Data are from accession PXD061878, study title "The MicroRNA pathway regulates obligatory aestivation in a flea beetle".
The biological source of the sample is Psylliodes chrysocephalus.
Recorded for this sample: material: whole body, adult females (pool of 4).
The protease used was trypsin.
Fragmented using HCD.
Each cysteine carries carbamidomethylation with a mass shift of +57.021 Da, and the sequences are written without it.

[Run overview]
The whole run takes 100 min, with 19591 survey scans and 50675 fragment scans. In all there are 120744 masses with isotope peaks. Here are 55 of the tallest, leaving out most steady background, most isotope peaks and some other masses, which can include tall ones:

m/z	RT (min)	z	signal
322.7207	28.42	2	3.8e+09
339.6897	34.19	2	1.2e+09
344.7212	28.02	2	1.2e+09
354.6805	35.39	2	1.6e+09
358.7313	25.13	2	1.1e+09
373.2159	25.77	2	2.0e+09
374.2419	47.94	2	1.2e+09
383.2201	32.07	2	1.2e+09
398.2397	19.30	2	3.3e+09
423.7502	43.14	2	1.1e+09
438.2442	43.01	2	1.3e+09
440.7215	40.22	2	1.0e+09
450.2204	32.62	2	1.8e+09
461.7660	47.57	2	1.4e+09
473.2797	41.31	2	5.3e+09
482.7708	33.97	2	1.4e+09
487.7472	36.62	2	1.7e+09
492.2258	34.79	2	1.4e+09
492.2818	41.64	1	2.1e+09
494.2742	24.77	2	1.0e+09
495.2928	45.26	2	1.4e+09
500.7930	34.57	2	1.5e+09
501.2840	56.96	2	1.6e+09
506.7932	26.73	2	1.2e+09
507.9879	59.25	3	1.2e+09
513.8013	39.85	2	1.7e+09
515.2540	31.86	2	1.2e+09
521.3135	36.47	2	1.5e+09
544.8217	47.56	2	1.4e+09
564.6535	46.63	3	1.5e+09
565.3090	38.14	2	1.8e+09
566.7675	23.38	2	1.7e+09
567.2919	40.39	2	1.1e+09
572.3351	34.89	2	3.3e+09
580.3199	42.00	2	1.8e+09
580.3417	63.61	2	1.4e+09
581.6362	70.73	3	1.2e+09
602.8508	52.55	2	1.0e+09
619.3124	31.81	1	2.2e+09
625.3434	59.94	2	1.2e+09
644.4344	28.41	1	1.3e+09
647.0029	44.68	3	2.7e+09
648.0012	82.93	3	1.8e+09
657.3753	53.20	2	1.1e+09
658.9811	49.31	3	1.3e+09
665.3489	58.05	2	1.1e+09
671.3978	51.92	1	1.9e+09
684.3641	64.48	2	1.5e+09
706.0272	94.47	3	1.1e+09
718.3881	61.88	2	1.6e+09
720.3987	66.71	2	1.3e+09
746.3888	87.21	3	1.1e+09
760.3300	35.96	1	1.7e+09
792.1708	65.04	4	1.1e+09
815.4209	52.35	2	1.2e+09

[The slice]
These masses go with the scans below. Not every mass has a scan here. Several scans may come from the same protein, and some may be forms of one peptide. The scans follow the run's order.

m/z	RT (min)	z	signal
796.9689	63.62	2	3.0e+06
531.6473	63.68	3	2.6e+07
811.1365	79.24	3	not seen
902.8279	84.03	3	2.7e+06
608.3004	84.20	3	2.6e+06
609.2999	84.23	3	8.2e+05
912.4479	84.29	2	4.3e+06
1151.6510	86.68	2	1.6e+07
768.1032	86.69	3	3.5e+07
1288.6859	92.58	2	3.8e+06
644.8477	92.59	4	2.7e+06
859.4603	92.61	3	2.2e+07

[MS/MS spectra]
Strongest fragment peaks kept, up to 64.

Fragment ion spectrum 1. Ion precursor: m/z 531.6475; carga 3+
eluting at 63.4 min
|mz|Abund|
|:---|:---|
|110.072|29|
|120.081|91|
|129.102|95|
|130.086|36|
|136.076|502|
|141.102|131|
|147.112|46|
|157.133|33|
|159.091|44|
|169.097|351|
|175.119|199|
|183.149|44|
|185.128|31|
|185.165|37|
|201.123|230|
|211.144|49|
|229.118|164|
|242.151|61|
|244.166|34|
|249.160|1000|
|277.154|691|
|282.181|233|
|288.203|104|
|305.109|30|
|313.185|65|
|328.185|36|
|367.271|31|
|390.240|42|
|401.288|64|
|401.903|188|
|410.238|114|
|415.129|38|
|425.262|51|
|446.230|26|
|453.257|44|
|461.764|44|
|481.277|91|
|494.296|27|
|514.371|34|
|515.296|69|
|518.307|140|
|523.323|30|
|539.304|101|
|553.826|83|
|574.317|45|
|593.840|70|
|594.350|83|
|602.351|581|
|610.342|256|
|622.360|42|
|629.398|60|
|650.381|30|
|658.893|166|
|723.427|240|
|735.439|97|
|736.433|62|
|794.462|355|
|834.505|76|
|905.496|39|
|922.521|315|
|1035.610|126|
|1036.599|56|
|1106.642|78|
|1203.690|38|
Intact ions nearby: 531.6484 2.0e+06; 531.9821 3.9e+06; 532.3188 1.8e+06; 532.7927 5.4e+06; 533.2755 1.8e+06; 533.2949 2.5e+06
Peptide: LYLPALQALANHIR
P(correct): 0.99
Source protein: 26S proteasome non-ATPase regulatory subunit 2 (PSYICH_LOCUS4281, A0A9P0CR93)
Assigned peaks:
110.072 → immonium H
136.076 → immonium Y
141.102 → internal PA-CO
157.133 → internal AL-CO
169.097 → internal PA
175.119 → y1
183.149 → internal LP-CO
185.128 → internal AL
211.144 → internal LP
242.151 → internal LQ
249.160 → a2
277.154 → b2
282.181 → internal LPA
288.203 → y2
313.185 → internal ALQ
390.240 → b3
401.903 → y11 3+
410.238 → internal PALQ
425.262 → y3
461.764 → y8 2+
481.277 → internal PALQA
518.307 → y9 2+
539.304 → y4
553.826 → y10 2+
593.840 → y11-NH3 2+
602.351 → y11 2+
610.342 → y5
650.381 → y12-NH3 2+
658.893 → y12 2+
723.427 → y6
794.462 → y7
905.496 → y8-NH3
922.521 → y8
1035.610 → y9
1106.642 → y10
1203.690 → y11

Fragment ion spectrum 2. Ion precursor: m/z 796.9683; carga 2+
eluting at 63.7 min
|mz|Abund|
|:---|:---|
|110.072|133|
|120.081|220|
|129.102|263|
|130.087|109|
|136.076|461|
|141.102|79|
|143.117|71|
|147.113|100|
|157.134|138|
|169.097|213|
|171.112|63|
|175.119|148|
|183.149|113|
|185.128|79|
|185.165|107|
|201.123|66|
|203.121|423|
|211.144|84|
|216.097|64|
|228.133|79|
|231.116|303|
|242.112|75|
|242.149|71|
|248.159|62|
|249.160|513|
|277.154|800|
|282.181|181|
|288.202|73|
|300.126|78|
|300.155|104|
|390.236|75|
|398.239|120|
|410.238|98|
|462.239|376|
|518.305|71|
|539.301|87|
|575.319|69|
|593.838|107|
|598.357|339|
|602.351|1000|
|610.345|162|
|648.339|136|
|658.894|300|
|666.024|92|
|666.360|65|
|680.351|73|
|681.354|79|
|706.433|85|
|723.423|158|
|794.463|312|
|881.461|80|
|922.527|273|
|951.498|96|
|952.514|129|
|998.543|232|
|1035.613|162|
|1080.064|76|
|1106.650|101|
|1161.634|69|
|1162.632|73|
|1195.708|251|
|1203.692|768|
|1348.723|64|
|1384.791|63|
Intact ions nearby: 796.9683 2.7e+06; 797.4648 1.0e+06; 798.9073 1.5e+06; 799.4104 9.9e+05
Same neutral mass as scan 1, in a different charge state and at about the same time. The peaks in common include scan 1's y7, y8, y9, y9 2+, y10, y11, y11 2+ and y12 2+.
Peptide: LYLPALQALANHIR
P(correct): 0.99
Source protein: 26S proteasome non-ATPase regulatory subunit 2 (PSYICH_LOCUS4281, A0A9P0CR93)
Assigned peaks:
110.072 → immonium H
136.076 → immonium Y
141.102 → internal PA-CO
157.134 → internal AL-CO
169.097 → internal PA
175.119 → y1
183.149 → internal LP-CO
185.128 → internal AL
211.144 → internal LP
242.149 → internal LQ
249.160 → a2
277.154 → b2
282.181 → internal LPA
288.202 → y2
390.236 → b3
410.238 → internal PALQ
518.305 → y9 2+
539.301 → y4
593.838 → y11-NH3 2+
602.351 → y11 2+
610.345 → y5
658.894 → y12 2+
723.423 → y6
794.463 → y7
922.527 → y8
1035.613 → y9
1106.650 → y10
1203.692 → y11

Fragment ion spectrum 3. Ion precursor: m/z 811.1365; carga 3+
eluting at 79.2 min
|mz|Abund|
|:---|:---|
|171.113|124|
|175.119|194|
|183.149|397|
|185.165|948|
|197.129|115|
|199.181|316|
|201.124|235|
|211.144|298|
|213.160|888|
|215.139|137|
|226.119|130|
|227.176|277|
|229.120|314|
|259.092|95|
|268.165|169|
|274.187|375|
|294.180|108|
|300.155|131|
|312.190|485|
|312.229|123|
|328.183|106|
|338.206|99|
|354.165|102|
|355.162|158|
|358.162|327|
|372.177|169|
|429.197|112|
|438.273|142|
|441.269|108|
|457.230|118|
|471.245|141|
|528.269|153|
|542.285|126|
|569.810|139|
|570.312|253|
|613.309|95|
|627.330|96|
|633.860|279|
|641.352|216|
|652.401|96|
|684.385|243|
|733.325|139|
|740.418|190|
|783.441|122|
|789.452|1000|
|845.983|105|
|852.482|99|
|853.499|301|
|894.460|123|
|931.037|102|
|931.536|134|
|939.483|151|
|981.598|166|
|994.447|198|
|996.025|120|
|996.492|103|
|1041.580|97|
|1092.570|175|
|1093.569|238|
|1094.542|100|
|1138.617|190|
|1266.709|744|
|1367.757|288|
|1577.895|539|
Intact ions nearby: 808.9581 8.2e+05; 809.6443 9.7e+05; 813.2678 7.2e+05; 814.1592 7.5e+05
Peptide: IVVEELGLPITPQEFLTIYKK selected as M+1
P(correct): 0.99
Source protein: pseudouridine 5'-phosphatase (PSYICH_LOCUS13887, A0A9P0D6K5)
Assigned peaks:
171.113 → internal LG
183.149 → internal LP-CO
185.165 → a2
197.129 → internal IT-H2O
201.124 → internal VE-CO
211.144 → internal LP
213.160 → b2
215.139 → internal IT
226.119 → internal PQ
229.120 → internal VE
259.092 → internal EE
268.165 → internal GLP
294.180 → internal PIT-H2O
300.155 → internal ELG
312.190 → internal PIT
312.229 → b3
354.165 → internal EEL-H2O
355.162 → internal PQE
358.162 → internal VEE
372.177 → internal EEL
429.197 → internal EELG
438.273 → y3
441.269 → b4
457.230 → internal VVEE
471.245 → internal VEEL
570.312 → b5
633.860 → y10 2+
652.401 → y5
684.385 → y11 2+
740.418 → b7
789.452 → y13 2+
845.983 → y14 2+
853.499 → b8
931.037 → y16 2+
931.536 → y16 2+ M+1
1266.709 → y10
1367.757 → y11
1577.895 → y13

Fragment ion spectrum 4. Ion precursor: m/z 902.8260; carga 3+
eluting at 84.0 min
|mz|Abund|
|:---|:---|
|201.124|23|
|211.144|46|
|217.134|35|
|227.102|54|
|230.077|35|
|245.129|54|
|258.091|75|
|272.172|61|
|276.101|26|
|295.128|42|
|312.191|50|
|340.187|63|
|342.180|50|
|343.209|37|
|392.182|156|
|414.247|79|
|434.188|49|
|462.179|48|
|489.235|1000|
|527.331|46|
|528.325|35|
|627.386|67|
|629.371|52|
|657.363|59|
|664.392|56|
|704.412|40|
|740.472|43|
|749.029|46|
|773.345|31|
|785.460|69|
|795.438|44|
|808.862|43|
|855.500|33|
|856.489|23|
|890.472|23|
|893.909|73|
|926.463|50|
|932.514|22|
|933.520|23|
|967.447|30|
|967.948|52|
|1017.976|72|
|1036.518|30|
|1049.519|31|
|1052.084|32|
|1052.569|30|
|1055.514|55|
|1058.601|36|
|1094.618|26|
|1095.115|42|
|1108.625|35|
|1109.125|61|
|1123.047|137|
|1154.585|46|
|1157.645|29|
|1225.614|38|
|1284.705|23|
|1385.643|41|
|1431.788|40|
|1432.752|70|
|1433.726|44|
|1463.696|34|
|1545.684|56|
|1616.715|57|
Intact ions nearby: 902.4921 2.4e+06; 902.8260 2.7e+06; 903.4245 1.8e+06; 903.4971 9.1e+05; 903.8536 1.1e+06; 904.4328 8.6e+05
Peptide: KNATLVLDSLTQFKPELFGLPPFE selected as M+2
P(correct): 0.90
Source protein: pseudouridine 5'-phosphatase (PSYICH_LOCUS13887, A0A9P0D6K5)
Assigned peaks:
295.128 → y2
340.187 → internal PEL
342.180 → internal PPF
392.182 → y3
489.235 → y4
528.325 → b5
627.386 → b6
657.363 → internal PELFGL
740.472 → b7
855.500 → b8
1052.084 → b19 2+
1108.625 → b20 2+
1109.125 → b20 2+ M+1
1284.705 → b12
1431.788 → b13

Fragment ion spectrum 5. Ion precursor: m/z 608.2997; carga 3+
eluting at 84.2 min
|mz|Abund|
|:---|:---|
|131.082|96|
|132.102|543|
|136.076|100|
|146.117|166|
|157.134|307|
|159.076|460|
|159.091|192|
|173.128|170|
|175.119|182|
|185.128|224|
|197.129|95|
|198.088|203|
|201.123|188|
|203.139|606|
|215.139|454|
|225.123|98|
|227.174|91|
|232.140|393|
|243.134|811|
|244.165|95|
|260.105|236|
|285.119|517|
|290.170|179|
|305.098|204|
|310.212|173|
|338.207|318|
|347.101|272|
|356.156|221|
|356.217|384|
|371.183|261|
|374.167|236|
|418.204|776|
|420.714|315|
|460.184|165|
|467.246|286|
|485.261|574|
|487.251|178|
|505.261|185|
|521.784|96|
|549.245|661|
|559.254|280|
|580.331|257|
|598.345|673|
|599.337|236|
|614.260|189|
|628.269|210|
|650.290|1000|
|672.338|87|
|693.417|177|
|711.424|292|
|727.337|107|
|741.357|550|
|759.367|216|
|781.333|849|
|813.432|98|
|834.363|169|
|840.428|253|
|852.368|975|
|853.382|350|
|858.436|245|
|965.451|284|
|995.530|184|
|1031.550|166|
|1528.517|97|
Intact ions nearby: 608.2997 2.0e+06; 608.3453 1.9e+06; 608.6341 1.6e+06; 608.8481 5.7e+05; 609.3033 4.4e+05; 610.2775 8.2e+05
Peptide: VCADIISVLAMTMGEGR
P(correct): 0.99
Source protein: 26S proteasome non-ATPase regulatory subunit 2 (PSYICH_LOCUS4281, A0A9P0CR93)
Assigned peaks:
175.119 → y1
232.140 → y2
260.105 → b2
347.101 → internal CAD
418.204 → y4
460.184 → internal CADI
549.245 → y5
559.254 → b5
650.290 → y6
672.338 → b6
741.357 → b7-H2O
759.367 → b7
781.333 → y7
834.363 → y8-H2O
840.428 → b8-H2O
852.368 → y8
858.436 → b8
965.451 → y9
Further peaks fit a co-eluting peptide: ELIEIISGASAL, charge 2, m/z 608.34; its peaks: y1 132.102, y2 203.139, b2 243.134, y3 290.170, b3 356.217, b4 485.261, y6 505.261, b5 598.345, b6 711.424

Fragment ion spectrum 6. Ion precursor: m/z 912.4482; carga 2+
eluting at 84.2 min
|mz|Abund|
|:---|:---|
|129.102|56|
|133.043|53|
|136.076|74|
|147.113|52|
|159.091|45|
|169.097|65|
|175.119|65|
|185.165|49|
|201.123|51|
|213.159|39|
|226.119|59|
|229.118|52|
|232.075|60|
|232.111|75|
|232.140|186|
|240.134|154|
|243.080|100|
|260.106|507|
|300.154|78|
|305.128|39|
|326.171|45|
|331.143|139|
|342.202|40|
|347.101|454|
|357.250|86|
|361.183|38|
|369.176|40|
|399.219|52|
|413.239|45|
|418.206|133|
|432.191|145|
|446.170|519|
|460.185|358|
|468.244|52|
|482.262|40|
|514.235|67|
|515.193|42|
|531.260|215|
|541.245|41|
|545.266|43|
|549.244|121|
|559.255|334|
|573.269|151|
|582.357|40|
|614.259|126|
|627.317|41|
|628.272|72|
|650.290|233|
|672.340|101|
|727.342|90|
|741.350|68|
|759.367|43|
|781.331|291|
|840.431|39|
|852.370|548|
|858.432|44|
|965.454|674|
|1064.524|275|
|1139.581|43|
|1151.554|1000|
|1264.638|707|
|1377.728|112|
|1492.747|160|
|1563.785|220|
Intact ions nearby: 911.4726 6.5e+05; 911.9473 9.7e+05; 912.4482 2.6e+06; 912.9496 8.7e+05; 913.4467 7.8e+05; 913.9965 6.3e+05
Peptide: VCADIISVLAMTMGEGR selected as M+1
P(correct): 0.99
Source protein: 26S proteasome non-ATPase regulatory subunit 2 (PSYICH_LOCUS4281, A0A9P0CR93)
Assigned peaks:
133.043 → immonium C(cam)
175.119 → y1
185.165 → internal VL-CO
201.123 → internal IS
213.159 → internal VL
229.118 → internal DI
232.075 → internal CA
232.111 → a2
232.140 → y2
260.106 → b2
300.154 → internal ADI
331.143 → b3
342.202 → internal DII
347.101 → internal CAD
361.183 → y3
413.239 → internal ADII
418.206 → y4
446.170 → b4
460.185 → internal CADI
531.260 → a5
541.245 → b5-H2O
549.244 → y5
559.255 → b5
650.290 → y6
672.340 → b6
759.367 → b7
781.331 → y7
840.431 → b8-H2O
852.370 → y8
858.432 → b8
965.454 → y9
1064.524 → y10
1151.554 → y11
1264.638 → y12
1377.728 → y13
1492.747 → y14
1563.785 → y15

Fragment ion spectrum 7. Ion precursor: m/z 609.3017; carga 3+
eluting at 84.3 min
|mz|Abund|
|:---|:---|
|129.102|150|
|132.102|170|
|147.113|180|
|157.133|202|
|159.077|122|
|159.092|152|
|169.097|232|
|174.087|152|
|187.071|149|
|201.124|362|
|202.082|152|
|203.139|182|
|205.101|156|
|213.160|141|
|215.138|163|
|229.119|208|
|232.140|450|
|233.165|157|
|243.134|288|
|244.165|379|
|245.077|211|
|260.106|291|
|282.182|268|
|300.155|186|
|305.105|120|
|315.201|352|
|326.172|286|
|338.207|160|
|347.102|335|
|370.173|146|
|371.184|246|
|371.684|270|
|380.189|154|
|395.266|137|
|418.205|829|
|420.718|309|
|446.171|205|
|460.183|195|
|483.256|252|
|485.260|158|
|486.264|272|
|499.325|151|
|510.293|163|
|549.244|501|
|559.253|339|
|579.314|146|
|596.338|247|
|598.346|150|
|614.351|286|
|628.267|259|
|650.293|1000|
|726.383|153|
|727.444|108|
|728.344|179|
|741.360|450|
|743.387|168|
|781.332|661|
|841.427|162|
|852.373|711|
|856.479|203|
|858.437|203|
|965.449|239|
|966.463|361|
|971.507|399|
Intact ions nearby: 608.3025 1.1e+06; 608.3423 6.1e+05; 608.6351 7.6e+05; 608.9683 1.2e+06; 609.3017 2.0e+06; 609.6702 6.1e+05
Peptide: VCADIISVLAMTMGEGR selected as M+3
P(correct): 0.99
Source protein: 26S proteasome non-ATPase regulatory subunit 2 (PSYICH_LOCUS4281, A0A9P0CR93)
Assigned peaks:
232.140 → y2
260.106 → b2
300.155 → internal ADI
347.102 → internal CAD
418.205 → y4
446.171 → b4
460.183 → internal CADI
549.244 → y5
559.253 → b5
650.293 → y6
741.360 → b7-H2O
781.332 → y7
852.373 → y8
858.437 → b8
965.449 → y9

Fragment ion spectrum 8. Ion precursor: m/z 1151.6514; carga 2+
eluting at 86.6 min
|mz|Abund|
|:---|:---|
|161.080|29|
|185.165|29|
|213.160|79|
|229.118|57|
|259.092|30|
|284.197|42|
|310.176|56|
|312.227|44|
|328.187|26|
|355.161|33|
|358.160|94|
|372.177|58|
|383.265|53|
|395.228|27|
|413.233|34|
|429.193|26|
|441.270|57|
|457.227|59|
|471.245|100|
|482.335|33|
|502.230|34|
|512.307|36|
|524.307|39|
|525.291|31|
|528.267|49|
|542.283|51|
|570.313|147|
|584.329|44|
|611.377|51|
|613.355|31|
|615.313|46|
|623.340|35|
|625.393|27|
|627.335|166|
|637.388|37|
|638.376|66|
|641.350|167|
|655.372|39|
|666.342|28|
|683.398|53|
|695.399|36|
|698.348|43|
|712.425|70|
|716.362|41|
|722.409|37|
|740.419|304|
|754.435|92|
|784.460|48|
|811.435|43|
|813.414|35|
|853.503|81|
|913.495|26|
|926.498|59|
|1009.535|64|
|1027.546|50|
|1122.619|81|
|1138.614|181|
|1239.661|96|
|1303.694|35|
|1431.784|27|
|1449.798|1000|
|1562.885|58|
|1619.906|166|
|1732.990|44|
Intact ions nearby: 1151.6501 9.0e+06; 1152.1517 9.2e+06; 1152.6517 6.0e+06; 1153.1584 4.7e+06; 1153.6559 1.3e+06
Peptide: IVVEELGLPITPQEFLTIYK
P(correct): 0.99
Source protein: pseudouridine 5'-phosphatase (PSYICH_LOCUS13887, A0A9P0D6K5)
Assigned peaks:
185.165 → a2
213.160 → b2
229.118 → internal VE
259.092 → internal EE
284.197 → internal LGL
310.176 → y2
312.227 → b3
328.187 → internal VVE
355.161 → internal PQE
358.160 → internal VEE
372.177 → internal EEL
441.270 → b4
457.227 → internal VVEE
471.245 → internal VEEL
502.230 → internal PQEF
524.307 → y4
570.313 → b5
615.313 → internal PQEFL
637.388 → y5
666.342 → internal PITPQE
683.398 → b6
712.425 → a7
716.362 → internal PQEFLT
722.409 → b7-H2O
740.419 → b7
784.460 → y6
853.503 → b8
913.495 → y7
1138.614 → y9
1239.661 → y10
1431.784 → y12-H2O
1449.798 → y12
1562.885 → y13
1619.906 → y14
1732.990 → y15

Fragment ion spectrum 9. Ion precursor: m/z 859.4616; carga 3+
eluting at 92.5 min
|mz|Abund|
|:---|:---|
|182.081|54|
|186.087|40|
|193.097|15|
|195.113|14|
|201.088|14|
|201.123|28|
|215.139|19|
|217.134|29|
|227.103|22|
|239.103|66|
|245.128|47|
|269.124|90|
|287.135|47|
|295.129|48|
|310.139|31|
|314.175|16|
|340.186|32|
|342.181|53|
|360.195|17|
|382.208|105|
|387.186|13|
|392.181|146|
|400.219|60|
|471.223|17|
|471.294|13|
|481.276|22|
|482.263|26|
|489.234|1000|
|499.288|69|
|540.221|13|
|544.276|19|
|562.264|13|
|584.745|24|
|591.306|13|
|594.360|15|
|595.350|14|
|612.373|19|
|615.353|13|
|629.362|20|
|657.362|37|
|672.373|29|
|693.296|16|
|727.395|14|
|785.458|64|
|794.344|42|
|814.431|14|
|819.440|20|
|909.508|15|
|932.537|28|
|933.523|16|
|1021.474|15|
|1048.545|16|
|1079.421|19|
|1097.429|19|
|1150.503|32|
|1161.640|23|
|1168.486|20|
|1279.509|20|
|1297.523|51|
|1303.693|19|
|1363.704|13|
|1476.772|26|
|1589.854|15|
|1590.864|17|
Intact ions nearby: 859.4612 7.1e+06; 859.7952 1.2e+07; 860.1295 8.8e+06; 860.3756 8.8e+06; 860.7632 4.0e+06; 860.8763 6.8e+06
Peptide: NATLVLDSLTQFKPELFGLPPFE
P(correct): 0.99
Source protein: pseudouridine 5'-phosphatase (PSYICH_LOCUS13887, A0A9P0D6K5)
Assigned peaks:
186.087 → b2
195.113 → internal PP
215.139 → internal TL
217.134 → internal PF-CO
227.103 → internal PE
245.128 → internal PF
269.124 → b3-H2O
287.135 → b3
295.129 → y2
340.186 → internal PEL
342.181 → internal PPF
382.208 → b4-H2O
392.181 → y3
400.219 → b4
471.223 → y4-H2O
471.294 → a5
481.276 → b5-H2O
482.263 → b5-NH3
489.234 → y4
499.288 → b5
544.276 → internal PELFG
594.360 → b6-H2O
595.350 → b6-NH3
612.373 → b6
657.362 → internal PELFGL
727.395 → b7
814.431 → b8
909.508 → b9-H2O
1303.693 → b12
Further peaks fit a co-eluting peptide: SLADEMDSTFAELAGY, charge 2, m/z 860.38; its peaks: y1 182.081, b2 201.123, y2 239.103, y3 310.139, b4 387.186, b11 1168.486, b12 1297.523

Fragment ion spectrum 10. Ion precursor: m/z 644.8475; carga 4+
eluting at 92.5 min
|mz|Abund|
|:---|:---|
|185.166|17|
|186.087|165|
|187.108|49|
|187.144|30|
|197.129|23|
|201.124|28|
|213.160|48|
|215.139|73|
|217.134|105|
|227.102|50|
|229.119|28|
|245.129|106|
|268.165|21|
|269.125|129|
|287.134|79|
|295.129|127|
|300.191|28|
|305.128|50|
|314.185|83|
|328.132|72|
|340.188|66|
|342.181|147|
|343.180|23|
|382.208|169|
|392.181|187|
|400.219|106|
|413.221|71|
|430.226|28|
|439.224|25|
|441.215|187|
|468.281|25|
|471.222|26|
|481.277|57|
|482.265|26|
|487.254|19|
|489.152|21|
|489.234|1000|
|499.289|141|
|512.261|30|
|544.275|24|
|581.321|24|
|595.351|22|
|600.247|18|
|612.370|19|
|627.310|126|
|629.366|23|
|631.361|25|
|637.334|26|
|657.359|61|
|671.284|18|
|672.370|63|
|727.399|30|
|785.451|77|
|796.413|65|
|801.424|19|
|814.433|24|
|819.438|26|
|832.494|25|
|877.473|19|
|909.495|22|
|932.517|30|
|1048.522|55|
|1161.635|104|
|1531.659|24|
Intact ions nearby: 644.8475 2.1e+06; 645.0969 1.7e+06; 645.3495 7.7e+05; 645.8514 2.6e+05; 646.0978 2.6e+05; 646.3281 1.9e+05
Same neutral mass as scan 9, at another charge and at about the same time. Recurring here: that scan's b4, b5, b6, b7, b8, y2, y3 and y4.
Peptide: NATLVLDSLTQFKPELFGLPPFE
P(correct): 0.99
Source protein: pseudouridine 5'-phosphatase (PSYICH_LOCUS13887, A0A9P0D6K5)
Assigned peaks:
185.166 → internal LV-CO
186.087 → b2
187.144 → internal TL-CO
197.129 → internal TL-H2O
201.124 → internal SL
213.160 → internal LV
215.139 → internal TL
217.134 → internal PF-CO
227.102 → internal PE
229.119 → internal LD
245.129 → internal PF
268.165 → internal GLP
269.125 → b3-H2O
287.134 → b3
295.129 → y2
340.188 → internal PEL
342.181 → internal PPF
382.208 → b4-H2O
392.181 → y3
400.219 → b4
430.226 → internal SLTQ
468.281 → internal KPEL
471.222 → y4-H2O
481.277 → b5-H2O
482.265 → b5-NH3
487.254 → internal PELF
489.234 → y4
499.289 → b5
544.275 → internal PELFG
595.351 → b6-NH3
612.370 → b6
657.359 → internal PELFGL
727.399 → b7
796.413 → b8-H2O
814.433 → b8
877.473 → b16-NH3 2+
909.495 → b9-H2O

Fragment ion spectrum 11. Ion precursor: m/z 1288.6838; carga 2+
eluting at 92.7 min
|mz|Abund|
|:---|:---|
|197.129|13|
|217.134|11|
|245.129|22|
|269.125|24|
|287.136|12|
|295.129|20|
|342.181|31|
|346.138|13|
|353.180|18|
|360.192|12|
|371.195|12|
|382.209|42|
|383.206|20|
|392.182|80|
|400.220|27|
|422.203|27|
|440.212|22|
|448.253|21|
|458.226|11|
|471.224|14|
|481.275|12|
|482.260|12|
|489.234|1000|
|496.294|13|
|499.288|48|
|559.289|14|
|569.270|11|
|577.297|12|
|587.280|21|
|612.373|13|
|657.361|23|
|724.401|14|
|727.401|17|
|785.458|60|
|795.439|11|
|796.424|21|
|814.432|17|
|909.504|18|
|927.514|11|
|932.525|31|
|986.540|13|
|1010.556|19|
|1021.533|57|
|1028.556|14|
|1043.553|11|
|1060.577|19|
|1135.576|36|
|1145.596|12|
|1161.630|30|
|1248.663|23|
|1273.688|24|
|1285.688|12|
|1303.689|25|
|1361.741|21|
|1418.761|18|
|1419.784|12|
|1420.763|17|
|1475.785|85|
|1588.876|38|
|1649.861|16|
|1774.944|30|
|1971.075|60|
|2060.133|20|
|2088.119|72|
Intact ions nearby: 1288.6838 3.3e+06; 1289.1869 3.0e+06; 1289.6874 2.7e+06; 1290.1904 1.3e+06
The same neutral mass as scan 10, at another charge and at about the same time. The peaks in common include that scan's b4, b5, b6, b7, b8, y2, y3 and y4.
Peptide: NATLVLDSLTQFKPELFGLPPFE
P(correct): 0.99
Source protein: pseudouridine 5'-phosphatase (PSYICH_LOCUS13887, A0A9P0D6K5)
Assigned peaks:
217.134 → internal PF-CO
245.129 → internal PF
269.125 → b3-H2O
287.136 → b3
295.129 → y2
342.181 → internal PPF
382.209 → b4-H2O
392.182 → y3
400.220 → b4
471.224 → y4-H2O
481.275 → b5-H2O
482.260 → b5-NH3
489.234 → y4
499.288 → b5
612.373 → b6
657.361 → internal PELFGL
727.401 → b7
796.424 → b8-H2O
814.432 → b8
909.504 → b9-H2O
927.514 → b9
1010.556 → b10-H2O
1028.556 → b10
1145.596 → y10
1273.688 → y11
1285.688 → b12-H2O
1303.689 → b12
1420.763 → y12
1649.861 → y14
2088.119 → b19

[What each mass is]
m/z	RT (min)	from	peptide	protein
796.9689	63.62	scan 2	LYLPALQALANHIR	26S proteasome non-ATPase regulatory subunit 2 (A0A9P0CR93)
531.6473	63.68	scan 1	LYLPALQALANHIR	26S proteasome non-ATPase regulatory subunit 2 (A0A9P0CR93)
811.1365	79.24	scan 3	IVVEELGLPITPQEFLTIYKK selected as M+1	pseudouridine 5'-phosphatase (A0A9P0D6K5)
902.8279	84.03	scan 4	KNATLVLDSLTQFKPELFGLPPFE selected as M+2	pseudouridine 5'-phosphatase (A0A9P0D6K5)
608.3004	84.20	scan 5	VCADIISVLAMTMGEGR	26S proteasome non-ATPase regulatory subunit 2 (A0A9P0CR93)
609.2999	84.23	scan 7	VCADIISVLAMTMGEGR selected as M+3	26S proteasome non-ATPase regulatory subunit 2 (A0A9P0CR93)
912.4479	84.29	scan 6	VCADIISVLAMTMGEGR selected as M+1	26S proteasome non-ATPase regulatory subunit 2 (A0A9P0CR93)
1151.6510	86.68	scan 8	IVVEELGLPITPQEFLTIYK	pseudouridine 5'-phosphatase (A0A9P0D6K5)
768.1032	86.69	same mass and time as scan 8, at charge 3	IVVEELGLPITPQEFLTIYK	pseudouridine 5'-phosphatase (A0A9P0D6K5)
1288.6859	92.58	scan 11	NATLVLDSLTQFKPELFGLPPFE	pseudouridine 5'-phosphatase (A0A9P0D6K5)
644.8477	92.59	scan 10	NATLVLDSLTQFKPELFGLPPFE	pseudouridine 5'-phosphatase (A0A9P0D6K5)
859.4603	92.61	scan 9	NATLVLDSLTQFKPELFGLPPFE	pseudouridine 5'-phosphatase (A0A9P0D6K5)

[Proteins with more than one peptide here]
- Scans 1, 2, 5, 6 and 7: 2 peptides of 26S proteasome non-ATPase regulatory subunit 2 (PSYICH_LOCUS4281, A0A9P0CR93). These scans cover residues 52-65 and 103-119 of its 890 residues.
- Scans 3, 4, 8, 9, 10 and 11: 4 peptides of pseudouridine 5'-phosphatase (PSYICH_LOCUS13887, A0A9P0D6K5). These scans cover residues 58-78 and 204-227 of its 227 residues.